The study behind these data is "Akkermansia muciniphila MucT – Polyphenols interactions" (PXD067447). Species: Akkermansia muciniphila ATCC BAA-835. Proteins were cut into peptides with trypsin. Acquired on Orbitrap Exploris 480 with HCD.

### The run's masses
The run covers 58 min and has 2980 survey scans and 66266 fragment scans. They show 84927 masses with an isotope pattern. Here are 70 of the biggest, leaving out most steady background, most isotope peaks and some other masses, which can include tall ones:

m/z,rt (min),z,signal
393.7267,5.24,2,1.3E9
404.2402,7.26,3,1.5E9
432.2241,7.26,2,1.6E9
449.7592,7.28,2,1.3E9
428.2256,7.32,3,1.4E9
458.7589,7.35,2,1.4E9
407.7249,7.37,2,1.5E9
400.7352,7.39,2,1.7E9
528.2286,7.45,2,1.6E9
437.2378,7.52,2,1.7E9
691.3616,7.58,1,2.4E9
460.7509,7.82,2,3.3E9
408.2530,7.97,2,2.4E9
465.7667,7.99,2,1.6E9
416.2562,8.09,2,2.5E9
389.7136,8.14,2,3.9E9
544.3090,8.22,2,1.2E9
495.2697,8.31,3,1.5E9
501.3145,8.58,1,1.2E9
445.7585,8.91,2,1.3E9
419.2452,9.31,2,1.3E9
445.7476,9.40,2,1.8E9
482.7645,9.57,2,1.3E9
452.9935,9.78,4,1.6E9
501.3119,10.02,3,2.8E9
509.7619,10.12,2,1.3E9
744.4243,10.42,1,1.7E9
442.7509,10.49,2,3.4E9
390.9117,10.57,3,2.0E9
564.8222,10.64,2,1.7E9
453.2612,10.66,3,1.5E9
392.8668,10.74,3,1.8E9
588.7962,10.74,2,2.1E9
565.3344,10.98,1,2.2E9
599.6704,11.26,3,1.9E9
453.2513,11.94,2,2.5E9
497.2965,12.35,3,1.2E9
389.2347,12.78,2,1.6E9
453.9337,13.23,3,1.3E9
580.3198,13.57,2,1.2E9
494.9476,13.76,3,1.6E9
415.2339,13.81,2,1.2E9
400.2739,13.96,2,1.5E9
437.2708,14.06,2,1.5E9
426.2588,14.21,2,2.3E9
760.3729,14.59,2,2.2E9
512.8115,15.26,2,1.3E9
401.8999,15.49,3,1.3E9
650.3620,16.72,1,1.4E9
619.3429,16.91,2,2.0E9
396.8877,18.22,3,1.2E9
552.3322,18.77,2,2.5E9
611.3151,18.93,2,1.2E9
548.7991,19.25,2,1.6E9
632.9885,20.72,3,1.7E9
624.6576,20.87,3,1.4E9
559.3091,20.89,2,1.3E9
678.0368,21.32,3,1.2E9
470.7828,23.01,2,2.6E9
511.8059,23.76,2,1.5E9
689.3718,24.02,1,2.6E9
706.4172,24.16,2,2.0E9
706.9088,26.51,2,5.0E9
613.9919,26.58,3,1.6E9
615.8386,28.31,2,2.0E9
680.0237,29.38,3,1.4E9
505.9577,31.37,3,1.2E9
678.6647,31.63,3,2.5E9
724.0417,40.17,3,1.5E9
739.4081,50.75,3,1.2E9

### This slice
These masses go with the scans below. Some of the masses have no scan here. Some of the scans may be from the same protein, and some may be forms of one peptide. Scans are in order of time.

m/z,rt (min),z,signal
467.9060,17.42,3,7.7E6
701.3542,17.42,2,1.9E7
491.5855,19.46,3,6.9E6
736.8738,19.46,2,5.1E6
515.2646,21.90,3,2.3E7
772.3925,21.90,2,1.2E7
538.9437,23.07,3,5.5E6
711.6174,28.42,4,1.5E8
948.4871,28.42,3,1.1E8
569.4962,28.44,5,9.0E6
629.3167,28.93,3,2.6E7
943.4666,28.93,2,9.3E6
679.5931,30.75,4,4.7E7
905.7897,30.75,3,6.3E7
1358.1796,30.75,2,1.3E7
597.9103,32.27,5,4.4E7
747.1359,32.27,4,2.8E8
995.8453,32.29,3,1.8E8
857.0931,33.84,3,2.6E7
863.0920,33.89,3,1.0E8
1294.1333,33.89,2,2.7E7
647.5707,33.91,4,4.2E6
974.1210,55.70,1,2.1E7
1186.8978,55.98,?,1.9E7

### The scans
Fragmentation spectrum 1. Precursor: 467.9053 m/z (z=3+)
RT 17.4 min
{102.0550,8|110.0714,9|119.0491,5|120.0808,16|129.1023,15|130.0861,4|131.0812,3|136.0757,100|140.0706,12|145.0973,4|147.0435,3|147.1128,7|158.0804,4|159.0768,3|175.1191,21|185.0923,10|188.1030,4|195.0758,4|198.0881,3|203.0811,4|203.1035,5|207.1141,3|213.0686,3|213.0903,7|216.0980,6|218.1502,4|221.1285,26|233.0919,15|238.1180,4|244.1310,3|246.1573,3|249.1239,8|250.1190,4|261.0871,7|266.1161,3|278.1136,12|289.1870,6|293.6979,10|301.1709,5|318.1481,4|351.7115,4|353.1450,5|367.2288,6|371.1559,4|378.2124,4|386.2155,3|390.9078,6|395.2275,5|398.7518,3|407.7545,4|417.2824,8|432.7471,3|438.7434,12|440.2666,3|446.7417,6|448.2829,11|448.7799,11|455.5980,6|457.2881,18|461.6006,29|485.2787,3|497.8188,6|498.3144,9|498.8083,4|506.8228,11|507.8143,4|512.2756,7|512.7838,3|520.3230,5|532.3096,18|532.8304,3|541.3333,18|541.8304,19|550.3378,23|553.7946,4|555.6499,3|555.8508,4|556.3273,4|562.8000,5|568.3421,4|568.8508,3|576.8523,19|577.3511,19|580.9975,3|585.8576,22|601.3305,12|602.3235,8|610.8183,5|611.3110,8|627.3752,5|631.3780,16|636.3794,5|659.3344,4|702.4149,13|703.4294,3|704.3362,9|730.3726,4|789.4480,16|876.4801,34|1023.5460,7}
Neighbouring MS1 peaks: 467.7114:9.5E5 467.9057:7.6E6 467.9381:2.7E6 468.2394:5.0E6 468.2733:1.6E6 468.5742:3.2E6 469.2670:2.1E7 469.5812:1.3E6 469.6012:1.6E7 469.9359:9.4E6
Suggested sequence: YNTFSSAVDKAAK
Est. probability: 0.99
From: Small ribosomal subunit protein bS20 (rpsT, B2UM23)
Interpreted peaks:
147.1128 y1
218.1502 y2
289.1870 y3
145.0973 y3 2+
417.2824 y4
532.3096 y5
631.3780 y6
702.4149 y7
351.7115 y7 2+
789.4480 y8
395.2275 y8 2+
876.4801 y9
438.7434 y9 2+
1023.5460 y10
512.2756 y10 2+
562.8000 y11 2+
278.1136 b2
129.1023 y1-H2O
130.0861 y1-NH3
553.7946 y11-H2O 2+
610.8183 y12-H2O 2+
611.3110 y12-NH3 2+
261.0871 b2-NH3
250.1190 a2
120.0808 F immonium
136.0757 Y immonium

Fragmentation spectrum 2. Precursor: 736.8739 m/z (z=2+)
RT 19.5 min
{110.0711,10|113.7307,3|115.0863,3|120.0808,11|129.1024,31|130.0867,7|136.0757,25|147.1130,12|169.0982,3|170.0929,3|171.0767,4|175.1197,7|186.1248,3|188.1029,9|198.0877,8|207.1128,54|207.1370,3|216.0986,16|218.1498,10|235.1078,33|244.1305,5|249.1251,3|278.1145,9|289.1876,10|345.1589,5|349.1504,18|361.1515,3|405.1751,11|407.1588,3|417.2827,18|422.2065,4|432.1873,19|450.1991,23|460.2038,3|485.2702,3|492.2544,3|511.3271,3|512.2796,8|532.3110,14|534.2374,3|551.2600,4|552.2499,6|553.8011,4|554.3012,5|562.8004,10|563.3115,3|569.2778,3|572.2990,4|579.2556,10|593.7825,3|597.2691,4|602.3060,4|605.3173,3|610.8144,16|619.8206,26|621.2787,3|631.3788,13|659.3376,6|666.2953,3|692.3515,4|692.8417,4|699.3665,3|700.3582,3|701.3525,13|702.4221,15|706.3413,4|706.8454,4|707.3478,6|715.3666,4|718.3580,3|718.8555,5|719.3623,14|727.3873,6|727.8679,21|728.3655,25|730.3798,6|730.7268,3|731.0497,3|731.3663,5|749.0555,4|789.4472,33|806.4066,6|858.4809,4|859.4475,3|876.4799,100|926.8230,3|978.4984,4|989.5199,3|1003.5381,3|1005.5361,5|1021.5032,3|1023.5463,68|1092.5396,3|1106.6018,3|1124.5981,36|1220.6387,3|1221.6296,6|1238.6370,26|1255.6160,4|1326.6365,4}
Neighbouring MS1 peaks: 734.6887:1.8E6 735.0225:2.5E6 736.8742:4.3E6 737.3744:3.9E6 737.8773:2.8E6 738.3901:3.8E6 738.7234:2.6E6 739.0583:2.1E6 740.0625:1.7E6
Compared with scan 1, this peptide measures about 71.04 Da heavier. Shared peaks include that scan's y5, y6, y7, y8, y9, y10, y10 2+ and y11 2+. Shifted by that mass: scan 1's b2 to 349.1504 (b3 here).
Suggested sequence: AYNTFSSAVDKAAK
Est. probability: 0.99
From: Small ribosomal subunit protein bS20 (rpsT, B2UM23)
Interpreted peaks:
147.1130 y1
218.1498 y2
289.1876 y3
417.2827 y4
532.3110 y5
631.3788 y6
702.4221 y7
789.4472 y8
876.4799 y9
1023.5463 y10
512.2796 y10 2+
1124.5981 y11
562.8004 y11 2+
1238.6370 y12
619.8206 y12 2+
701.3525 y13 2+
235.1078 b2
349.1504 b3
450.1991 b4
597.2691 b5
1326.6365 b13
129.1024 y1-H2O
130.0867 y1-NH3
858.4809 y9-H2O
859.4475 y9-NH3
1005.5361 y10-H2O
553.8011 y11-H2O 2+
1220.6387 y12-H2O
1221.6296 y12-NH3
610.8144 y12-H2O 2+
692.3515 y13-H2O 2+
692.8417 y13-NH3 2+
432.1873 b4-H2O
579.2556 b5-H2O
666.2953 b6-H2O
207.1128 a2
422.2065 a4
727.8679 p-H2O 2+
728.3655 p-NH3 2+
188.1029 int NT-CO
198.0877 int NT-H2O
216.0986 int NT
244.1305 int DK
249.1251 int TF
278.1145 int YN
120.0808 F immonium
136.0757 Y immonium
554.3012 y11-H2O 2+ 13C

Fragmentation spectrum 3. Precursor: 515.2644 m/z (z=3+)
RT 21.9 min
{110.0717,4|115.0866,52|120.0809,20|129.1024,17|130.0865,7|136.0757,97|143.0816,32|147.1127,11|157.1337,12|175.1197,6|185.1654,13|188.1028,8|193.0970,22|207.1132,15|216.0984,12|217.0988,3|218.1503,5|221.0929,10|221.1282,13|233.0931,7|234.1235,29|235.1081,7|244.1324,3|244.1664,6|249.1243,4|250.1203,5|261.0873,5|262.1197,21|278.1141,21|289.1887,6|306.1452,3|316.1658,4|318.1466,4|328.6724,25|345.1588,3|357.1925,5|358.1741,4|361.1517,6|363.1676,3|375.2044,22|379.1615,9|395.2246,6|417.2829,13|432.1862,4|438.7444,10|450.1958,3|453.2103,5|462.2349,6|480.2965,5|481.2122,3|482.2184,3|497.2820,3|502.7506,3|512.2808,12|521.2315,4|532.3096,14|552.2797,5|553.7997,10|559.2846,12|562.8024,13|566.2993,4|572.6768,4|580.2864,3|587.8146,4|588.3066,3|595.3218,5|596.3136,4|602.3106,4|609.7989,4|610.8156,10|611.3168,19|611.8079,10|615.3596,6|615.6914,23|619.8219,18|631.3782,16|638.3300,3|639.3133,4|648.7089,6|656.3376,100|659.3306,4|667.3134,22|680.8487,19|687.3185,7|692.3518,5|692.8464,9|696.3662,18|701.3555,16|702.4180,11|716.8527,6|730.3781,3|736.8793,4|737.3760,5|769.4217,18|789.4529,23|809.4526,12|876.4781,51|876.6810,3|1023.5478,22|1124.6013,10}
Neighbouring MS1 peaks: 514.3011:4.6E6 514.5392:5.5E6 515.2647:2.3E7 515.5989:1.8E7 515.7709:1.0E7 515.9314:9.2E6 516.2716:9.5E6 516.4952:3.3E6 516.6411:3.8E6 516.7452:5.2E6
Against scan 2, this peptide measures about 71.04 Da heavier. Shared peaks include that scan's y8, y9, y10, y10 2+, y11, y11 2+, y12 2+ and y13 2+. Shifted by that mass: scan 2's b2 to 306.1452 (b3 here), b4 to 521.2315 (b5 here).
Suggested sequence: AAYNTFSSAVDKAAK
Est. probability: 0.99
From: Small ribosomal subunit protein bS20 (rpsT, B2UM23)
Interpreted peaks:
147.1127 y1
218.1503 y2
289.1887 y3
417.2829 y4
532.3096 y5
631.3782 y6
702.4180 y7
789.4529 y8
395.2246 y8 2+
876.4781 y9
438.7444 y9 2+
1023.5478 y10
512.2808 y10 2+
1124.6013 y11
562.8024 y11 2+
619.8219 y12 2+
701.3555 y13 2+
736.8793 y14 2+
143.0816 b2
306.1452 b3
521.2315 b5
129.1024 y1-H2O
130.0865 y1-NH3
553.7997 y11-H2O 2+
610.8156 y12-H2O 2+
611.3168 y12-NH3 2+
692.3518 y13-H2O 2+
692.8464 y13-NH3 2+
115.0866 a2
188.1028 int NT-CO
207.1132 int AY-CO
216.0984 int NT
221.1282 int TF-CO
235.1081 int AY
249.1243 int TF
250.1203 int YN-CO
278.1141 int YN
345.1588 int NTF-H2O
361.1517 int YNT-H2O
363.1676 int NTF
379.1615 int YNT
450.1958 int AYNT
120.0809 F immonium
136.0757 Y immonium
737.3760 y14 2+ 13C

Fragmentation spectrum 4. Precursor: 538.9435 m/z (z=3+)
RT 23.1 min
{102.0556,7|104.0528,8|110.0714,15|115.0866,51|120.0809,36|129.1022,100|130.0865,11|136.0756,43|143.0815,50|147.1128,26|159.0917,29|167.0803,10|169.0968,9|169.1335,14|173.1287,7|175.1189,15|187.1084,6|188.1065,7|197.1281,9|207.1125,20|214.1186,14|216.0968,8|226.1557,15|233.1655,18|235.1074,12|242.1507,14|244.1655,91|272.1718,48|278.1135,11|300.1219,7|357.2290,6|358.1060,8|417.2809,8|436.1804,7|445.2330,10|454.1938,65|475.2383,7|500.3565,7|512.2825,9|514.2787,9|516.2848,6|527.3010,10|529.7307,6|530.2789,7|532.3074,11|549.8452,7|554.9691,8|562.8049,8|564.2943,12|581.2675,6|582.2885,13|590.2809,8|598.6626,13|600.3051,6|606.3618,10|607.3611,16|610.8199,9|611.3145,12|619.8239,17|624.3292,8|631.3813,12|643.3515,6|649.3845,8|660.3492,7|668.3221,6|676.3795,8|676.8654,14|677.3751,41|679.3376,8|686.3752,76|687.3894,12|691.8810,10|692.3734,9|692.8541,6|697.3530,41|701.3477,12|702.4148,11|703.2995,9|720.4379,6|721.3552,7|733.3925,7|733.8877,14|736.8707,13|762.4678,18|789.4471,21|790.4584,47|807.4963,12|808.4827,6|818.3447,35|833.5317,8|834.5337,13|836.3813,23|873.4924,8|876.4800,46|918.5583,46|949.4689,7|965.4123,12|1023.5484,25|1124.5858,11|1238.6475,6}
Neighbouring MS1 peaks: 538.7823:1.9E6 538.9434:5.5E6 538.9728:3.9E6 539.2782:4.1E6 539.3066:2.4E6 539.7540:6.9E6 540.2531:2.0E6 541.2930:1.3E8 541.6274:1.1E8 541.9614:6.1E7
Against scan 3, this peptide measures about 71.04 Da heavier. Shared peaks include that scan's y9, y10, y10 2+, y11, y11 2+, y12 2+, y13 2+ and y14 2+.
Suggested sequence: AAAYNTFSSAVDKAAK
Est. probability: 0.99
From: Small ribosomal subunit protein bS20 (rpsT, B2UM23)
Interpreted peaks:
147.1128 y1
417.2809 y4
532.3074 y5
631.3813 y6
702.4148 y7
789.4471 y8
876.4800 y9
1023.5484 y10
512.2825 y10 2+
1124.5858 y11
562.8049 y11 2+
1238.6475 y12
619.8239 y12 2+
701.3477 y13 2+
736.8707 y14 2+
143.0815 b2
214.1186 b3
129.1022 y1-H2O
130.0865 y1-NH3
610.8199 y12-H2O 2+
611.3145 y12-NH3 2+
692.8541 y13-NH3 2+
115.0866 a2
120.0809 F immonium
136.0756 Y immonium

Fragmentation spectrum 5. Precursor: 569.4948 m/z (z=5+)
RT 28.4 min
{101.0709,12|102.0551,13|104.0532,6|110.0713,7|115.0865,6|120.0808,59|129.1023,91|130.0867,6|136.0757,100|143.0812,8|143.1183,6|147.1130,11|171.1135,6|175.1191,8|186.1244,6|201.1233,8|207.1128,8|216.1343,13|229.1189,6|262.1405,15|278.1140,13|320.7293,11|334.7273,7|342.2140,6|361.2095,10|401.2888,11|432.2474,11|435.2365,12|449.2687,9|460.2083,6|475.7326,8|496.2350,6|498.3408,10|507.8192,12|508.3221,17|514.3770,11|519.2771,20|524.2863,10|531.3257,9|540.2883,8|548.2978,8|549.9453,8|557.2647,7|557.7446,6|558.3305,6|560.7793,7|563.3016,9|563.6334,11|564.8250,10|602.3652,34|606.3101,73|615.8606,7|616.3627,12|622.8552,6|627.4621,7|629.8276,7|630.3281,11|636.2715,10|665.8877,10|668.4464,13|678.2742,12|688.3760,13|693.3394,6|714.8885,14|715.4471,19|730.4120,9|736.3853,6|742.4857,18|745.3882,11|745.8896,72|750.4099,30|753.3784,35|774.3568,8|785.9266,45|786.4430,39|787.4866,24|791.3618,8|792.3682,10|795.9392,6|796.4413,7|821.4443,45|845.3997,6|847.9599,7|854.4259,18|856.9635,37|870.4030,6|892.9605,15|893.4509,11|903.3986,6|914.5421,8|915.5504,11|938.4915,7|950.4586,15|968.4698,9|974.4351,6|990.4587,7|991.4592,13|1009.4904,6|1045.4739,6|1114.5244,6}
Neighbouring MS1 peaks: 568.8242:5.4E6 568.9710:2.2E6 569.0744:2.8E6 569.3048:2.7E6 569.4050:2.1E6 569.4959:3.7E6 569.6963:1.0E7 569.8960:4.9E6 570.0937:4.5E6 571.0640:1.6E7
Suggested sequence: KKVAAAVETSDKEAAAAAYNTFSSAVDK
Est. probability: 0.99
From: Small ribosomal subunit protein bS20 (rpsT, B2UM23)
Interpreted peaks:
147.1130 y1
262.1405 y2
361.2095 y3
432.2474 y4
519.2771 y5
606.3101 y6
753.3784 y7
854.4259 y8
968.4698 y9
129.1023 b2 2+
498.3408 b5
668.4464 b7
334.7273 b7 2+
714.8885 b14 2+
750.4099 b15 2+
785.9266 b16 2+
524.2863 b16 3+
821.4443 b17 2+
856.9635 b18 2+
938.4915 b19 2+
130.0867 y1-NH3
950.4586 y9-H2O
475.7326 y9-H2O 2+
557.2647 y10-H2O 2+
847.9599 b18-H2O 2+
115.0865 int AA-CO
143.0812 int AA
143.1183 int VA-CO
171.1135 int VA
201.1233 int VE-CO
229.1189 int VE
278.1140 int YN
102.0551 E immonium
120.0808 F immonium
136.0757 Y immonium
Further peaks fit a co-eluting peptide: SKDMESIQAIADRIK, charge 3, m/z 568.97; its peaks: b2 216.1343, y4 531.3257, y5 602.3652, b6 678.2742, y6 715.4471, b7 791.3618, y8 914.5421, b9 990.4587

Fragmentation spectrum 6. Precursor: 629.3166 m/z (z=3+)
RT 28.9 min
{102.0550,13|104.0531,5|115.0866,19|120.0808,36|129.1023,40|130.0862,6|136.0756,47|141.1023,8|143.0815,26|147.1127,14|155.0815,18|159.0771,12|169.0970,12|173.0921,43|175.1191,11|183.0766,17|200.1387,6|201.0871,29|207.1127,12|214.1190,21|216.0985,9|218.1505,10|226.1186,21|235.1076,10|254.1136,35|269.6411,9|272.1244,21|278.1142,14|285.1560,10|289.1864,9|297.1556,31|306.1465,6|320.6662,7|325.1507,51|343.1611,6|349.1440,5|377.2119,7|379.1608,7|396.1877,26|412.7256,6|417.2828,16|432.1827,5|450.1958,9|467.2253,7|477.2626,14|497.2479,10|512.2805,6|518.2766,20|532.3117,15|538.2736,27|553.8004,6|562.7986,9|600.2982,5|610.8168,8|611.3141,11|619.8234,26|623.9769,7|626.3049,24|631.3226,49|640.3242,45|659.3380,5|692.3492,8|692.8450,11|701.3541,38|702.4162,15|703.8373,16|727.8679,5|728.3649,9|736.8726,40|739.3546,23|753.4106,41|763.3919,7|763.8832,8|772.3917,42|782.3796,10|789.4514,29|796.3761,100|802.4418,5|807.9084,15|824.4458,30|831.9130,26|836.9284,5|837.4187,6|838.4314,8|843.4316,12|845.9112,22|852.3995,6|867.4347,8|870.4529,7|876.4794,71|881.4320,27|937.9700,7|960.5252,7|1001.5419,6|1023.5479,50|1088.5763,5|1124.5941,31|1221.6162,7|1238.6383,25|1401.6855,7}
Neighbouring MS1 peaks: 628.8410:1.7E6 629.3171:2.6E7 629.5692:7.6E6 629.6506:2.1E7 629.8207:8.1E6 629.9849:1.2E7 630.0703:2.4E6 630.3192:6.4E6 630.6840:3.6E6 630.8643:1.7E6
Against scan 4, this peptide measures about 271.12 Da heavier. Shared peaks include scan 4's y10, y10 2+, y11, y11 2+, y12, y12 2+, y13 2+ and y14 2+.
Suggested sequence: EAAAAAYNTFSSAVDKAAK
Est. probability: 0.99
From: Small ribosomal subunit protein bS20 (rpsT, B2UM23)
Interpreted peaks:
147.1127 y1
218.1505 y2
289.1864 y3
417.2828 y4
532.3117 y5
702.4162 y7
789.4514 y8
876.4794 y9
1023.5479 y10
512.2805 y10 2+
1124.5941 y11
562.7986 y11 2+
1238.6383 y12
619.8234 y12 2+
701.3541 y13 2+
736.8726 y14 2+
772.3917 y15 2+
807.9084 y16 2+
843.4316 y17 2+
201.0871 b2
272.1244 b3
343.1611 b4
129.1023 y1-H2O
130.0862 y1-NH3
200.1387 y2-H2O
553.8004 y11-H2O 2+
1221.6162 y12-NH3
610.8168 y12-H2O 2+
611.3141 y12-NH3 2+
692.3492 y13-H2O 2+
692.8450 y13-NH3 2+
727.8679 y14-H2O 2+
728.3649 y14-NH3 2+
763.3919 y15-H2O 2+
763.8832 y15-NH3 2+
183.0766 b2-H2O
254.1136 b3-H2O
325.1507 b4-H2O
396.1877 b5-H2O
467.2253 b6-H2O
102.0550 a1
173.0921 a2
115.0866 int AA-CO
143.0815 int AA
159.0771 int SA
207.1127 int AY-CO
214.1190 int AAA
216.0985 int NT
235.1076 int AY
278.1142 int YN
285.1560 int AAAA
306.1465 int AAY
379.1608 int YNT
450.1958 int AYNT
120.0808 F immonium
136.0756 Y immonium

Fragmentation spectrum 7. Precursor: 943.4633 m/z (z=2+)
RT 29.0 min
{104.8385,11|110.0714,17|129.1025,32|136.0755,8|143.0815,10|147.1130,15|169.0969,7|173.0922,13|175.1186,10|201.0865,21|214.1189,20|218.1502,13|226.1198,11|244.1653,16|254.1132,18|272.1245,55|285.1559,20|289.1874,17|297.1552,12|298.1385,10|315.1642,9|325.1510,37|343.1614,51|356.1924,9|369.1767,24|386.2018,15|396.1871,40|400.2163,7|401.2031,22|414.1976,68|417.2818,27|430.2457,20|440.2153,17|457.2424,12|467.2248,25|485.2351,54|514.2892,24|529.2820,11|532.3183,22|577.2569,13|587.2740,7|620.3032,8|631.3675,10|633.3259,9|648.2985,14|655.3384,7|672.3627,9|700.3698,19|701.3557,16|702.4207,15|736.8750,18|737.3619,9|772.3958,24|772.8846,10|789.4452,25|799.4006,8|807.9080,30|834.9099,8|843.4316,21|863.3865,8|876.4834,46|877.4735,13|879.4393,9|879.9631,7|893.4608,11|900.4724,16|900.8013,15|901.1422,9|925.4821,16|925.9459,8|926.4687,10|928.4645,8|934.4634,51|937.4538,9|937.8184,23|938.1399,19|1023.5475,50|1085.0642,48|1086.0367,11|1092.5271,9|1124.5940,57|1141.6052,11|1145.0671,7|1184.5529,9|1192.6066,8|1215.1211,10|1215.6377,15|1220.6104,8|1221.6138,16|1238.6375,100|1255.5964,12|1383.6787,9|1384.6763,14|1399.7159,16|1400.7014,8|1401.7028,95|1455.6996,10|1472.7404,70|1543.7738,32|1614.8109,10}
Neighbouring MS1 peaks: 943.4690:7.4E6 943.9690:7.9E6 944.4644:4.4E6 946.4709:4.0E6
Same neutral mass as scan 6, in a different charge state and at about the same time. Recurring here: scan 6's y10, y11, y12, y13 2+, y14 2+, y15 2+, y16 2+ and y17 2+.
Suggested sequence: EAAAAAYNTFSSAVDKAAK
Est. probability: 0.90
From: Small ribosomal subunit protein bS20 (rpsT, B2UM23)
Interpreted peaks:
147.1130 y1
218.1502 y2
289.1874 y3
417.2818 y4
702.4207 y7
789.4452 y8
876.4834 y9
1023.5475 y10
1124.5940 y11
1238.6375 y12
1401.7028 y13
701.3557 y13 2+
1472.7404 y14
736.8750 y14 2+
1543.7738 y15
772.3958 y15 2+
1614.8109 y16
807.9080 y16 2+
843.4316 y17 2+
201.0865 b2
272.1245 b3
343.1614 b4
414.1976 b5
485.2351 b6
648.2985 b7
863.3865 b9
129.1025 y1-H2O
1221.6138 y12-NH3
1383.6787 y13-H2O
1384.6763 y13-NH3
1455.6996 y14-NH3
799.4006 y16-NH3 2+
254.1132 b3-H2O
325.1510 b4-H2O
396.1871 b5-H2O
467.2248 b6-H2O
173.0922 a2
315.1642 a4
386.2018 a5
457.2424 a6
620.3032 a7
934.4634 p-H2O 2+
143.0815 int AA
214.1189 int AAA
285.1559 int AAAA
136.0755 Y immonium

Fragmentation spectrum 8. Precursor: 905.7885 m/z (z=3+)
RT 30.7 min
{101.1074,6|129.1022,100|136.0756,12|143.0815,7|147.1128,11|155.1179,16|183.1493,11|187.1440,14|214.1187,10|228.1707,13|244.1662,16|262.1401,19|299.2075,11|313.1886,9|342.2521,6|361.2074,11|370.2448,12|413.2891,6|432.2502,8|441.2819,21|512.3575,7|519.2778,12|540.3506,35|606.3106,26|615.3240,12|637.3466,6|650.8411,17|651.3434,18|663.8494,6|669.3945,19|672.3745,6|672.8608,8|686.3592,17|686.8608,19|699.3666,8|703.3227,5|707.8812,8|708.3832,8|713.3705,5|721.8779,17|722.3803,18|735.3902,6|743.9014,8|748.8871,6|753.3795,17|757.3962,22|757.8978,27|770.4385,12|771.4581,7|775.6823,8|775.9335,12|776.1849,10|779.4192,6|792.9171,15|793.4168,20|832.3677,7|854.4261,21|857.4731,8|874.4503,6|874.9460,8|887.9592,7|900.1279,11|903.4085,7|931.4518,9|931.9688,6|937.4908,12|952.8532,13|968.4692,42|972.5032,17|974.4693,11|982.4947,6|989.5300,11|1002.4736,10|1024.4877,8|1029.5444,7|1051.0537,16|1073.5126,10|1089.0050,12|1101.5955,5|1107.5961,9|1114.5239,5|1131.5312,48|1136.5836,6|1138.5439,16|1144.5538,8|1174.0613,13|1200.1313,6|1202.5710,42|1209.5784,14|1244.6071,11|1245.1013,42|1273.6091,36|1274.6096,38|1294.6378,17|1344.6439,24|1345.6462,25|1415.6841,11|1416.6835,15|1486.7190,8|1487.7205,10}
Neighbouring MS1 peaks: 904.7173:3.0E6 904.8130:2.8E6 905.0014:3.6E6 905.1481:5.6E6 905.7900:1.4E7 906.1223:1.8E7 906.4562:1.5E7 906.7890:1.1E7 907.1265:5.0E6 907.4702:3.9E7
Compared with scan 5, this peptide measures about 128.09 Da lighter. The peaks in common include that scan's y2, y3, y4, y5, y6, y7, y8 and y9. Moved by the same mass, divided by the ion's charge: that scan's b5 to 370.2448 (b4 here), b7 to 540.3506 (b6 here), b14 2+ to 650.8411 (b13 2+ here), b15 2+ to 686.3592 (b14 2+ here), b16 2+ to 721.8779 (b15 2+ here).
Suggested sequence: KVAAAVETSDKEAAAAAYNTFSSAVDK
Est. probability: 0.99
From: Small ribosomal subunit protein bS20 (rpsT, B2UM23)
Interpreted peaks:
147.1128 y1
262.1401 y2
361.2074 y3
432.2502 y4
519.2778 y5
606.3106 y6
753.3795 y7
854.4261 y8
968.4692 y9
1131.5312 y10
1202.5710 y11
1273.6091 y12
1344.6439 y13
1415.6841 y14
1486.7190 y15
1244.6071 y25 2+
228.1707 b2
299.2075 b3
370.2448 b4
441.2819 b5
540.3506 b6
669.3945 b7
770.4385 b8
857.4731 b9
972.5032 b10
615.3240 b12 2+
650.8411 b13 2+
686.3592 b14 2+
721.8779 b15 2+
757.3962 b16 2+
792.9171 b17 2+
874.4503 b18 2+
129.1022 y1-H2O
713.3705 b15-NH3 2+
748.8871 b16-NH3 2+
101.1074 a1
342.2521 a4
413.2891 a5
512.3575 a6
143.0815 int AA
214.1187 int AAA
313.1886 int VAAA
136.0756 Y immonium
651.3434 b13 2+ 13C
686.8608 b14 2+ 13C
722.3803 b15 2+ 13C
757.8978 b16 2+ 13C
793.4168 b17 2+ 13C
874.9460 b18 2+ 13C
1274.6096 y12 13C
1345.6462 y13 13C
1416.6835 y14 13C
1487.7205 y15 13C

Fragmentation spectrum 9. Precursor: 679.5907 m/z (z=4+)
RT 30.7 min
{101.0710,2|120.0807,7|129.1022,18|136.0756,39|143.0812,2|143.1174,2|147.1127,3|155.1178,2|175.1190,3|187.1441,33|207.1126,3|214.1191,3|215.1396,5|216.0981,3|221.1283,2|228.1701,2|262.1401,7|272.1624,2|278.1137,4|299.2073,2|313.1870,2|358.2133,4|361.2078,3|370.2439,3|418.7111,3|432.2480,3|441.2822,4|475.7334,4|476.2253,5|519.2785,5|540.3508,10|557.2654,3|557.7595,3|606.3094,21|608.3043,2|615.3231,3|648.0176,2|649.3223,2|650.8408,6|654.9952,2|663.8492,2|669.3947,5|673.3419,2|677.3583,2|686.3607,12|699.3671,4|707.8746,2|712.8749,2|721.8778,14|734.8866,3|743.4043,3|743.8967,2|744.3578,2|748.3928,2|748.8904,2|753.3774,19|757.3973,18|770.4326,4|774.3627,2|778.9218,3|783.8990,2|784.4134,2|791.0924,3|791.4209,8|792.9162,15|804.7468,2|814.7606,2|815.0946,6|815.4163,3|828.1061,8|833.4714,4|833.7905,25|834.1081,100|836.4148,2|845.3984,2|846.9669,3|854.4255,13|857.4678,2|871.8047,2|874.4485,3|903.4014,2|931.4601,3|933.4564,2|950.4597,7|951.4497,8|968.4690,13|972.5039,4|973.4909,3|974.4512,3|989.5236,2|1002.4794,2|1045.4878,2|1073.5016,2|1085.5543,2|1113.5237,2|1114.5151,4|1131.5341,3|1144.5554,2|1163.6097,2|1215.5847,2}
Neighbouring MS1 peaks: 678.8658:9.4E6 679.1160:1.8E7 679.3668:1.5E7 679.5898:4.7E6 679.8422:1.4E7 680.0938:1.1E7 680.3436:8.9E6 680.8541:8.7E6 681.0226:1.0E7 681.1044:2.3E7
Same neutral mass as scan 8, in a different charge state and at about the same time. Recurring here: that scan's y3, y4, y5, y6, y7, y8, y9 and y10.
Suggested sequence: KVAAAVETSDKEAAAAAYNTFSSAVDK
Est. probability: 0.99
From: Small ribosomal subunit protein bS20 (rpsT, B2UM23)
Interpreted peaks:
147.1127 y1
262.1401 y2
361.2078 y3
432.2480 y4
519.2785 y5
606.3094 y6
753.3774 y7
854.4255 y8
968.4690 y9
1131.5341 y10
228.1701 b2
299.2073 b3
370.2439 b4
441.2822 b5
540.3508 b6
669.3947 b7
770.4326 b8
857.4678 b9
972.5039 b10
615.3231 b12 2+
650.8408 b13 2+
686.3607 b14 2+
721.8778 b15 2+
757.3973 b16 2+
792.9162 b17 2+
874.4485 b18 2+
931.4601 b19 2+
654.9952 b20 3+
129.1022 y1-H2O
836.4148 y8-H2O
418.7111 y8-H2O 2+
950.4597 y9-H2O
951.4497 y9-NH3
475.7334 y9-H2O 2+
476.2253 y9-NH3 2+
1113.5237 y10-H2O
1114.5151 y10-NH3
557.2654 y10-H2O 2+
557.7595 y10-NH3 2+
677.3583 b14-H2O 2+
712.8749 b15-H2O 2+
748.3928 b16-H2O 2+
748.8904 b16-NH3 2+
143.0812 int AA
214.1191 int AAA
216.0981 int NT
278.1137 int YN
313.1870 int VAAA
120.0807 F immonium
136.0756 Y immonium

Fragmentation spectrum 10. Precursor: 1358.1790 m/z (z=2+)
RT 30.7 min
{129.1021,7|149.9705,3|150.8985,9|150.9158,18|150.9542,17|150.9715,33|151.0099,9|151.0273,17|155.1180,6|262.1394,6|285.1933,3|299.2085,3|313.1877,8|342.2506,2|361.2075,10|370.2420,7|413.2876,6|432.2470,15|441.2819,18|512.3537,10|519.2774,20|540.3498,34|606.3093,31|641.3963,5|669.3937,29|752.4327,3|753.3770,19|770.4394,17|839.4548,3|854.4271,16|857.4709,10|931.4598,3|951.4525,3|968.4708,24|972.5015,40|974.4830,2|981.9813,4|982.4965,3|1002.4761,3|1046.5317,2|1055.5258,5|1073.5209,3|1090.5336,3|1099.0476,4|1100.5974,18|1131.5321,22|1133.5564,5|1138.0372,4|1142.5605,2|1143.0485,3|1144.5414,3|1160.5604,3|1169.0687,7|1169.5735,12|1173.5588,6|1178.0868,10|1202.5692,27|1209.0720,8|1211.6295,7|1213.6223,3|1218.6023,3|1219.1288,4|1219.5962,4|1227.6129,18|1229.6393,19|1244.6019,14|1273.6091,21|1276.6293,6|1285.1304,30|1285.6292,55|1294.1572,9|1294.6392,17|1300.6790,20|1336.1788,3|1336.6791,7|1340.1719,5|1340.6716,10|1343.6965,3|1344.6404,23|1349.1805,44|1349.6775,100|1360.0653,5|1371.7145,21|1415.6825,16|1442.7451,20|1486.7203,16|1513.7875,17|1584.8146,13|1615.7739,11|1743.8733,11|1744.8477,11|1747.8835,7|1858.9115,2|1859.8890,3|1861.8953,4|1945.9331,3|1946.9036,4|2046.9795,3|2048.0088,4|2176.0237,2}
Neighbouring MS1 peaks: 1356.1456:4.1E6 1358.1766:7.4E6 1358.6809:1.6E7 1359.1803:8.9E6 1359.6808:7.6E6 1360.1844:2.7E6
Same neutral mass as scan 8, in a different charge state and at about the same time. The peaks in common include that scan's y9, y10, y11, y12, y13, y14, y15 and y25 2+.
Suggested sequence: KVAAAVETSDKEAAAAAYNTFSSAVDK
Est. probability: 0.99
From: Small ribosomal subunit protein bS20 (rpsT, B2UM23)
Interpreted peaks:
262.1394 y2
361.2075 y3
432.2470 y4
519.2774 y5
606.3093 y6
753.3770 y7
854.4271 y8
968.4708 y9
1131.5321 y10
1202.5692 y11
1273.6091 y12
1344.6404 y13
1415.6825 y14
1486.7203 y15
1615.7739 y16
1743.8733 y17
1858.9115 y18
1945.9331 y19
2046.9795 y20
2176.0237 y21
1138.0372 y22 2+
1173.5588 y23 2+
1209.0720 y24 2+
1244.6019 y25 2+
299.2085 b3
370.2420 b4
441.2819 b5
540.3498 b6
669.3937 b7
770.4394 b8
857.4709 b9
972.5015 b10
1100.5974 b11
1229.6393 b12
1300.6790 b13
1371.7145 b14
1442.7451 b15
1513.7875 b16
1584.8146 b17
1747.8835 b18
931.4598 b19 2+
981.9813 b20 2+
1055.5258 b21 2+
1099.0476 b22 2+
1142.5605 b23 2+
1178.0868 b24 2+
1227.6129 b25 2+
1285.1304 b26 2+
129.1021 y1-H2O
951.4525 y9-NH3
1285.6292 y26-NH3 2+
752.4327 b8-H2O
839.4548 b9-H2O
1211.6295 b12-H2O
1046.5317 b21-H2O 2+
1090.5336 b22-NH3 2+
1133.5564 b23-H2O 2+
1169.0687 b24-H2O 2+
1169.5735 b24-NH3 2+
1218.6023 b25-H2O 2+
1276.6293 b26-NH3 2+
342.2506 a4
413.2876 a5
512.3537 a6
641.3963 a7
1349.1805 p-H2O 2+
1349.6775 p-NH3 2+
313.1877 int VAAA

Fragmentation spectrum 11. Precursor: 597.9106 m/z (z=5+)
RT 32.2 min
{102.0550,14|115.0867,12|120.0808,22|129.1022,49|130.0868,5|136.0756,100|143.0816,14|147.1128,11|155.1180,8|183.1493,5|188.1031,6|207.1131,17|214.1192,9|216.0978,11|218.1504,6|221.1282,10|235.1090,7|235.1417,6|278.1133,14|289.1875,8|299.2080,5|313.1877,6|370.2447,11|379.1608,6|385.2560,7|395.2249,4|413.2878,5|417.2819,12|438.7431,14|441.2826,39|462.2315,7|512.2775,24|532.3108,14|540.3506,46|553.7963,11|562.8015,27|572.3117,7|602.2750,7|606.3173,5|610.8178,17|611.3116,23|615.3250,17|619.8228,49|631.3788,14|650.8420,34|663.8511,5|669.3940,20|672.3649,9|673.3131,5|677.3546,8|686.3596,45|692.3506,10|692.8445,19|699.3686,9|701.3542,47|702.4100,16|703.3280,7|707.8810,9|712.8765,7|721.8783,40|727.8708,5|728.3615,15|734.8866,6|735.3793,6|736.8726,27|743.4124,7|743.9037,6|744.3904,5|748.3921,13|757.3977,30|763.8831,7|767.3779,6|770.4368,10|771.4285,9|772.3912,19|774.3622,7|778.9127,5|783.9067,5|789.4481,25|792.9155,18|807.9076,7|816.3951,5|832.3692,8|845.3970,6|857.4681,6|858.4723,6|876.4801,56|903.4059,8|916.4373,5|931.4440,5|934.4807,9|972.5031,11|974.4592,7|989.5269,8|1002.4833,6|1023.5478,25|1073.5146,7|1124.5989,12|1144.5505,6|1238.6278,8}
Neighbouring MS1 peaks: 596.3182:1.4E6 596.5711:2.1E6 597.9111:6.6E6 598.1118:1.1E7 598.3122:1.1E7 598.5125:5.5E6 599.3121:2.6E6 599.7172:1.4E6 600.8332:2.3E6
Compared with scan 8, the neutral mass is about 270.17 Da heavier. Recurring here: that scan's b10, b12 2+, b13 2+, b14 2+, b15 2+, b16 2+, b17 2+ and y1. Moved by the same mass: scan 8's y2 to 532.3108 (y5 here), y3 to 631.3788 (y6 here), y4 to 702.4100 (y7 here), y5 to 789.4481 (y8 here), y6 to 876.4801 (y9 here).
Suggested sequence: KVAAAVETSDKEAAAAAYNTFSSAVDKAAK
Est. probability: 0.99
From: Small ribosomal subunit protein bS20 (rpsT, B2UM23)
Interpreted peaks:
147.1128 y1
218.1504 y2
289.1875 y3
417.2819 y4
532.3108 y5
631.3788 y6
702.4100 y7
789.4481 y8
395.2249 y8 2+
876.4801 y9
438.7431 y9 2+
1023.5478 y10
512.2775 y10 2+
1124.5989 y11
562.8015 y11 2+
1238.6278 y12
619.8228 y12 2+
701.3542 y13 2+
736.8726 y14 2+
772.3912 y15 2+
807.9076 y16 2+
299.2080 b3
370.2447 b4
441.2826 b5
540.3506 b6
669.3940 b7
770.4368 b8
857.4681 b9
972.5031 b10
615.3250 b12 2+
650.8420 b13 2+
686.3596 b14 2+
721.8783 b15 2+
757.3977 b16 2+
792.9155 b17 2+
129.1022 y1-H2O
130.0868 y1-NH3
858.4723 y9-H2O
553.7963 y11-H2O 2+
610.8178 y12-H2O 2+
611.3116 y12-NH3 2+
692.3506 y13-H2O 2+
692.8445 y13-NH3 2+
727.8708 y14-H2O 2+
728.3615 y14-NH3 2+
763.8831 y15-NH3 2+
606.3173 b12-H2O 2+
677.3546 b14-H2O 2+
712.8765 b15-H2O 2+
748.3921 b16-H2O 2+
783.9067 b17-H2O 2+
413.2878 a5
115.0867 int AA-CO
143.0816 int AA
188.1031 int NT-CO
207.1131 int AY-CO
214.1192 int AAA
216.0978 int NT
235.1090 int AY
278.1133 int YN
313.1877 int VAAA
379.1608 int YNT
102.0550 E immonium
120.0808 F immonium
136.0756 Y immonium

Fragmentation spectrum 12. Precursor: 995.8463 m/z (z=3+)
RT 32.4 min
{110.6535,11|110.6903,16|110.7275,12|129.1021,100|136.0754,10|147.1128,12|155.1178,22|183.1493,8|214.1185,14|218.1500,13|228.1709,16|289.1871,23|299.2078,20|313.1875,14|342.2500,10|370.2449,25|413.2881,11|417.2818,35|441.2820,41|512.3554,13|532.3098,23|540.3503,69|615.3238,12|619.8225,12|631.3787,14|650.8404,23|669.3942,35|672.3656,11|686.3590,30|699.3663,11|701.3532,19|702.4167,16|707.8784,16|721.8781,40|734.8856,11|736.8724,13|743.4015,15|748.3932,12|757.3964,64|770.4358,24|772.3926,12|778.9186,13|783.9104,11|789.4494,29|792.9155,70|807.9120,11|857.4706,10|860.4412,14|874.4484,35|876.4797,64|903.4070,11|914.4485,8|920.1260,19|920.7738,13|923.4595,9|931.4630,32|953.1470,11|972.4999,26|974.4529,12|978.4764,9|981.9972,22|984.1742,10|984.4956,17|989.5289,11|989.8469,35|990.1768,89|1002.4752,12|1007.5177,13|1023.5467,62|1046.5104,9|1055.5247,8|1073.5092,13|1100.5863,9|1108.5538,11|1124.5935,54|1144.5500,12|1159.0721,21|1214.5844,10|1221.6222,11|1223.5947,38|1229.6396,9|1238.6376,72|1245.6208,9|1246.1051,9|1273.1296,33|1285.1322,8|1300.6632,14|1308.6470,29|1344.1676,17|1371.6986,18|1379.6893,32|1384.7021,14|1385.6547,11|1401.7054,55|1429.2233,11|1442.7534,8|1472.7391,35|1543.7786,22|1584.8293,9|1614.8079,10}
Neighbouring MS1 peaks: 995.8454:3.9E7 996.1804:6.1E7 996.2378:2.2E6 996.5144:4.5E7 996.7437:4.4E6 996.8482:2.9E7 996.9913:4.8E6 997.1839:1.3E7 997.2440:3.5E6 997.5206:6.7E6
The same neutral mass as scan 11, in a different charge state and at about the same time. Shared peaks include scan 11's y10, y11, y12, y12 2+, y13 2+, y14 2+, y15 2+ and y16 2+.
Suggested sequence: KVAAAVETSDKEAAAAAYNTFSSAVDKAAK
Est. probability: 0.99
From: Small ribosomal subunit protein bS20 (rpsT, B2UM23)
Interpreted peaks:
147.1128 y1
218.1500 y2
289.1871 y3
417.2818 y4
532.3098 y5
631.3787 y6
702.4167 y7
789.4494 y8
876.4797 y9
1023.5467 y10
1124.5935 y11
1238.6376 y12
619.8225 y12 2+
1401.7054 y13
701.3532 y13 2+
1472.7391 y14
736.8724 y14 2+
1543.7786 y15
772.3926 y15 2+
1614.8079 y16
807.9120 y16 2+
1007.5177 y20 2+
1108.5538 y22 2+
1159.0721 y23 2+
1223.5947 y24 2+
1273.1296 y25 2+
1308.6470 y26 2+
1344.1676 y27 2+
1379.6893 y28 2+
920.1260 y28 3+
1429.2233 y29 2+
953.1470 y29 3+
228.1709 b2
299.2078 b3
370.2449 b4
441.2820 b5
540.3503 b6
669.3942 b7
770.4358 b8
857.4706 b9
972.4999 b10
1100.5863 b11
1229.6396 b12
615.3238 b12 2+
1300.6632 b13
650.8404 b13 2+
686.3590 b14 2+
1442.7534 b15
721.8781 b15 2+
757.3964 b16 2+
1584.8293 b17
792.9155 b17 2+
874.4484 b18 2+
931.4630 b19 2+
981.9972 b20 2+
1055.5247 b21 2+
1285.1322 b26 2+
1384.7021 b28 2+
129.1021 y1-H2O
1221.6222 y12-NH3
1214.5844 y24-H2O 2+
748.3932 b16-H2O 2+
783.9104 b17-H2O 2+
342.2500 a4
413.2881 a5
512.3554 a6
989.8469 p-H2O 3+
990.1768 p-NH3 3+
214.1185 int AAA
313.1875 int VAAA
136.0754 Y immonium

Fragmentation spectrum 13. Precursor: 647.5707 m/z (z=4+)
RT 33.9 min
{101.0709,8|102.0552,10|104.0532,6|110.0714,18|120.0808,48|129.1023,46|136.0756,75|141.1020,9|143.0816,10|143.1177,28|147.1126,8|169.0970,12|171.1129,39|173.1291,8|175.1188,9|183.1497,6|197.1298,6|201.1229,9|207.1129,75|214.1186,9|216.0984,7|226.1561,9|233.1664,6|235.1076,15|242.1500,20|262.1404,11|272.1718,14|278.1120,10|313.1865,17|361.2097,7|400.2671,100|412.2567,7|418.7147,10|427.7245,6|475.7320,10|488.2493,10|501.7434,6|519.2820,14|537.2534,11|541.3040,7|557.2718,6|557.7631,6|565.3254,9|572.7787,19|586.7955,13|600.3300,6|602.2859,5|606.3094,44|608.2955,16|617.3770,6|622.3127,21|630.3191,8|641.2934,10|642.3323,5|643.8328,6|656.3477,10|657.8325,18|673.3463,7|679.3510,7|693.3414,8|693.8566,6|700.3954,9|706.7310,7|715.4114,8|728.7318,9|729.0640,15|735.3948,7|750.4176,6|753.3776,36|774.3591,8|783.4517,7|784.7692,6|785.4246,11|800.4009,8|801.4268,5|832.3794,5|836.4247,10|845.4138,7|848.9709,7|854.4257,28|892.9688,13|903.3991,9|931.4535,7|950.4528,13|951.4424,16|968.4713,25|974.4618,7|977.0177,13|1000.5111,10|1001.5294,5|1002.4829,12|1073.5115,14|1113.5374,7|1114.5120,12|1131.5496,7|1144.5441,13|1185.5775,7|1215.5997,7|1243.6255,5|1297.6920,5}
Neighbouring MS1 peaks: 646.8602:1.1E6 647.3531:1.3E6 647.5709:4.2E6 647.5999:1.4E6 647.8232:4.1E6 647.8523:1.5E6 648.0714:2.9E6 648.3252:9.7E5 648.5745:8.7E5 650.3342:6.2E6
Relative to scan 9, this peptide measures about 128.08 Da lighter. Shared peaks include that scan's y2, y3, y5, y6, y7, y8, y9 and y10. Shifted by that mass, divided by the ion's charge: that scan's b7 to 541.3040 (b6 here), b13 2+ to 586.7955 (b12 2+ here), b14 2+ to 622.3127 (b13 2+ here), b15 2+ to 657.8325 (b14 2+ here), b16 2+ to 693.3414 (b15 2+ here).
Suggested sequence: VAAAVETSDKEAAAAAYNTFSSAVDK
Est. probability: 0.99
From: Small ribosomal subunit protein bS20 (rpsT, B2UM23)
Interpreted peaks:
147.1126 y1
262.1404 y2
361.2097 y3
519.2820 y5
606.3094 y6
753.3776 y7
854.4257 y8
427.7245 y8 2+
968.4713 y9
1131.5496 y10
171.1129 b2
242.1500 b3
313.1865 b4
412.2567 b5
541.3040 b6
586.7955 b12 2+
1243.6255 b13
622.3127 b13 2+
657.8325 b14 2+
693.3414 b15 2+
129.1023 y1-H2O
836.4247 y8-H2O
418.7147 y8-H2O 2+
950.4528 y9-H2O
951.4424 y9-NH3
475.7320 y9-H2O 2+
1113.5374 y10-H2O
1114.5120 y10-NH3
557.2718 y10-H2O 2+
557.7631 y10-NH3 2+
143.1177 a2
143.0816 int AA
207.1129 int AY-CO
214.1186 int AAA
216.0984 int NT
235.1076 int AY
278.1120 int YN
102.0552 E immonium
120.0808 F immonium
136.0756 Y immonium

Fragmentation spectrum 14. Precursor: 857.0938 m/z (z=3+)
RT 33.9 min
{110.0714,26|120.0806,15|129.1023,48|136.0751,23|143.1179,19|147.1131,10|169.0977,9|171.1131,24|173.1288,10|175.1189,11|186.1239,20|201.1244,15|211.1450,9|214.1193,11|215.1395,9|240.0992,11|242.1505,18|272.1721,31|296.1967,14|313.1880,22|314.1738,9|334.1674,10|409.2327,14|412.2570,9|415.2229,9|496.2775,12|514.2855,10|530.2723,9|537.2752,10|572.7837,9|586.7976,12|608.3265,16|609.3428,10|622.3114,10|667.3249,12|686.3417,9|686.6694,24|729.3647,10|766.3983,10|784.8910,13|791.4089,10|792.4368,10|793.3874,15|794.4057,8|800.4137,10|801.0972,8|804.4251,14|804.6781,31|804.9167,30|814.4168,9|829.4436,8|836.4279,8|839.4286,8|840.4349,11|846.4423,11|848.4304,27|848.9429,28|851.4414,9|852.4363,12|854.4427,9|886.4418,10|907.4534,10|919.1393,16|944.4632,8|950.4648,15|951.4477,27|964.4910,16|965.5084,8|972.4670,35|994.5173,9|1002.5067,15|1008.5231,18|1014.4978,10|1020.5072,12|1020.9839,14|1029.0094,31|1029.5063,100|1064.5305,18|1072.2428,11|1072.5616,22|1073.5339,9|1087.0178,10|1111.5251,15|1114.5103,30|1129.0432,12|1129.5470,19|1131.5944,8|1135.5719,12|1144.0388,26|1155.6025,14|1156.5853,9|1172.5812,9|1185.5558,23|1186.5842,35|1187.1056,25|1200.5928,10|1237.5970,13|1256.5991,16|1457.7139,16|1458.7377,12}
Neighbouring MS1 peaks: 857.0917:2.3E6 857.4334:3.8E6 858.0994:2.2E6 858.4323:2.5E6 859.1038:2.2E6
Suggested sequence: VAAAVETSDKEAAAAAYNT(-h2o)FSSAVDK
Est. probability: 0.15
Other candidates: VAAAVETSDKEAAAAAYNTFS(-h2o)SAVDK (0.10); VAAAVETSDKEAAAAAYNTFSS(-h2o)AVDK (0.10)
Positional isomers that this scan does not fully resolve.
From: Small ribosomal subunit protein bS20 (rpsT, B2UM23), if the peptide is right
Interpreted peaks (best match):
147.1131 y1
836.4279 y8
950.4648 y9
1129.0432 y22 2+
171.1131 b2
242.1505 b3
313.1880 b4
412.2570 b5
1172.5812 b12
586.7976 b12 2+
622.3114 b13 2+
129.1023 y1-H2O
415.2229 y4-NH3
1237.5970 y12-H2O
143.1179 a2
120.0806 F immonium
136.0751 Y immonium
1129.5470 y22 2+ 13C

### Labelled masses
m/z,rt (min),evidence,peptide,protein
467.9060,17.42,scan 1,YNTFSSAVDKAAK,rpsT
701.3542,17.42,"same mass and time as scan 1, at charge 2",YNTFSSAVDKAAK,rpsT
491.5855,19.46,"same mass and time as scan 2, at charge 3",AYNTFSSAVDKAAK,rpsT
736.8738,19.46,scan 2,AYNTFSSAVDKAAK,rpsT
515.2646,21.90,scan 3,AAYNTFSSAVDKAAK,rpsT
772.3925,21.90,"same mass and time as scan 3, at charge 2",AAYNTFSSAVDKAAK,rpsT
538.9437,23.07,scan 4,AAAYNTFSSAVDKAAK,rpsT
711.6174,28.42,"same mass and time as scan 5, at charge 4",KKVAAAVETSDKEAAAAAYNTFSSAVDK,rpsT
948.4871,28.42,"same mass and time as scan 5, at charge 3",KKVAAAVETSDKEAAAAAYNTFSSAVDK,rpsT
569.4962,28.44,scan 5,KKVAAAVETSDKEAAAAAYNTFSSAVDK,rpsT
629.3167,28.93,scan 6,EAAAAAYNTFSSAVDKAAK,rpsT
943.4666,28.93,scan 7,EAAAAAYNTFSSAVDKAAK,rpsT
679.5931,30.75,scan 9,KVAAAVETSDKEAAAAAYNTFSSAVDK,rpsT
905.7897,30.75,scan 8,KVAAAVETSDKEAAAAAYNTFSSAVDK,rpsT
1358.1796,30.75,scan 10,KVAAAVETSDKEAAAAAYNTFSSAVDK,rpsT
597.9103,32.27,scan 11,KVAAAVETSDKEAAAAAYNTFSSAVDKAAK,rpsT
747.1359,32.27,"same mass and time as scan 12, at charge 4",KVAAAVETSDKEAAAAAYNTFSSAVDKAAK,rpsT
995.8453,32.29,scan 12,KVAAAVETSDKEAAAAAYNTFSSAVDKAAK,rpsT
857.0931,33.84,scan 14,VAAAVETSDKEAAAAAYNT(-h2o)FSSAVDK (only a guess),"rpsT, if the peptide is right"
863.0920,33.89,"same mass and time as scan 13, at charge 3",VAAAVETSDKEAAAAAYNTFSSAVDK,rpsT
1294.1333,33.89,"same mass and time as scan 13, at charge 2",VAAAVETSDKEAAAAAYNTFSSAVDK,rpsT
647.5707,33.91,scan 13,VAAAVETSDKEAAAAAYNTFSSAVDK,rpsT
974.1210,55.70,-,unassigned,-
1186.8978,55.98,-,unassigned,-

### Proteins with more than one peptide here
- Scans 1, 2, 3, 4, 5, 6, 7, 8, 9, 10, 11, 12 and 13: 9 peptides of Small ribosomal subunit protein bS20 (rpsT, B2UM23). These scans cover residues 33-63 of its 87 residues. Scan 14 may belong here too.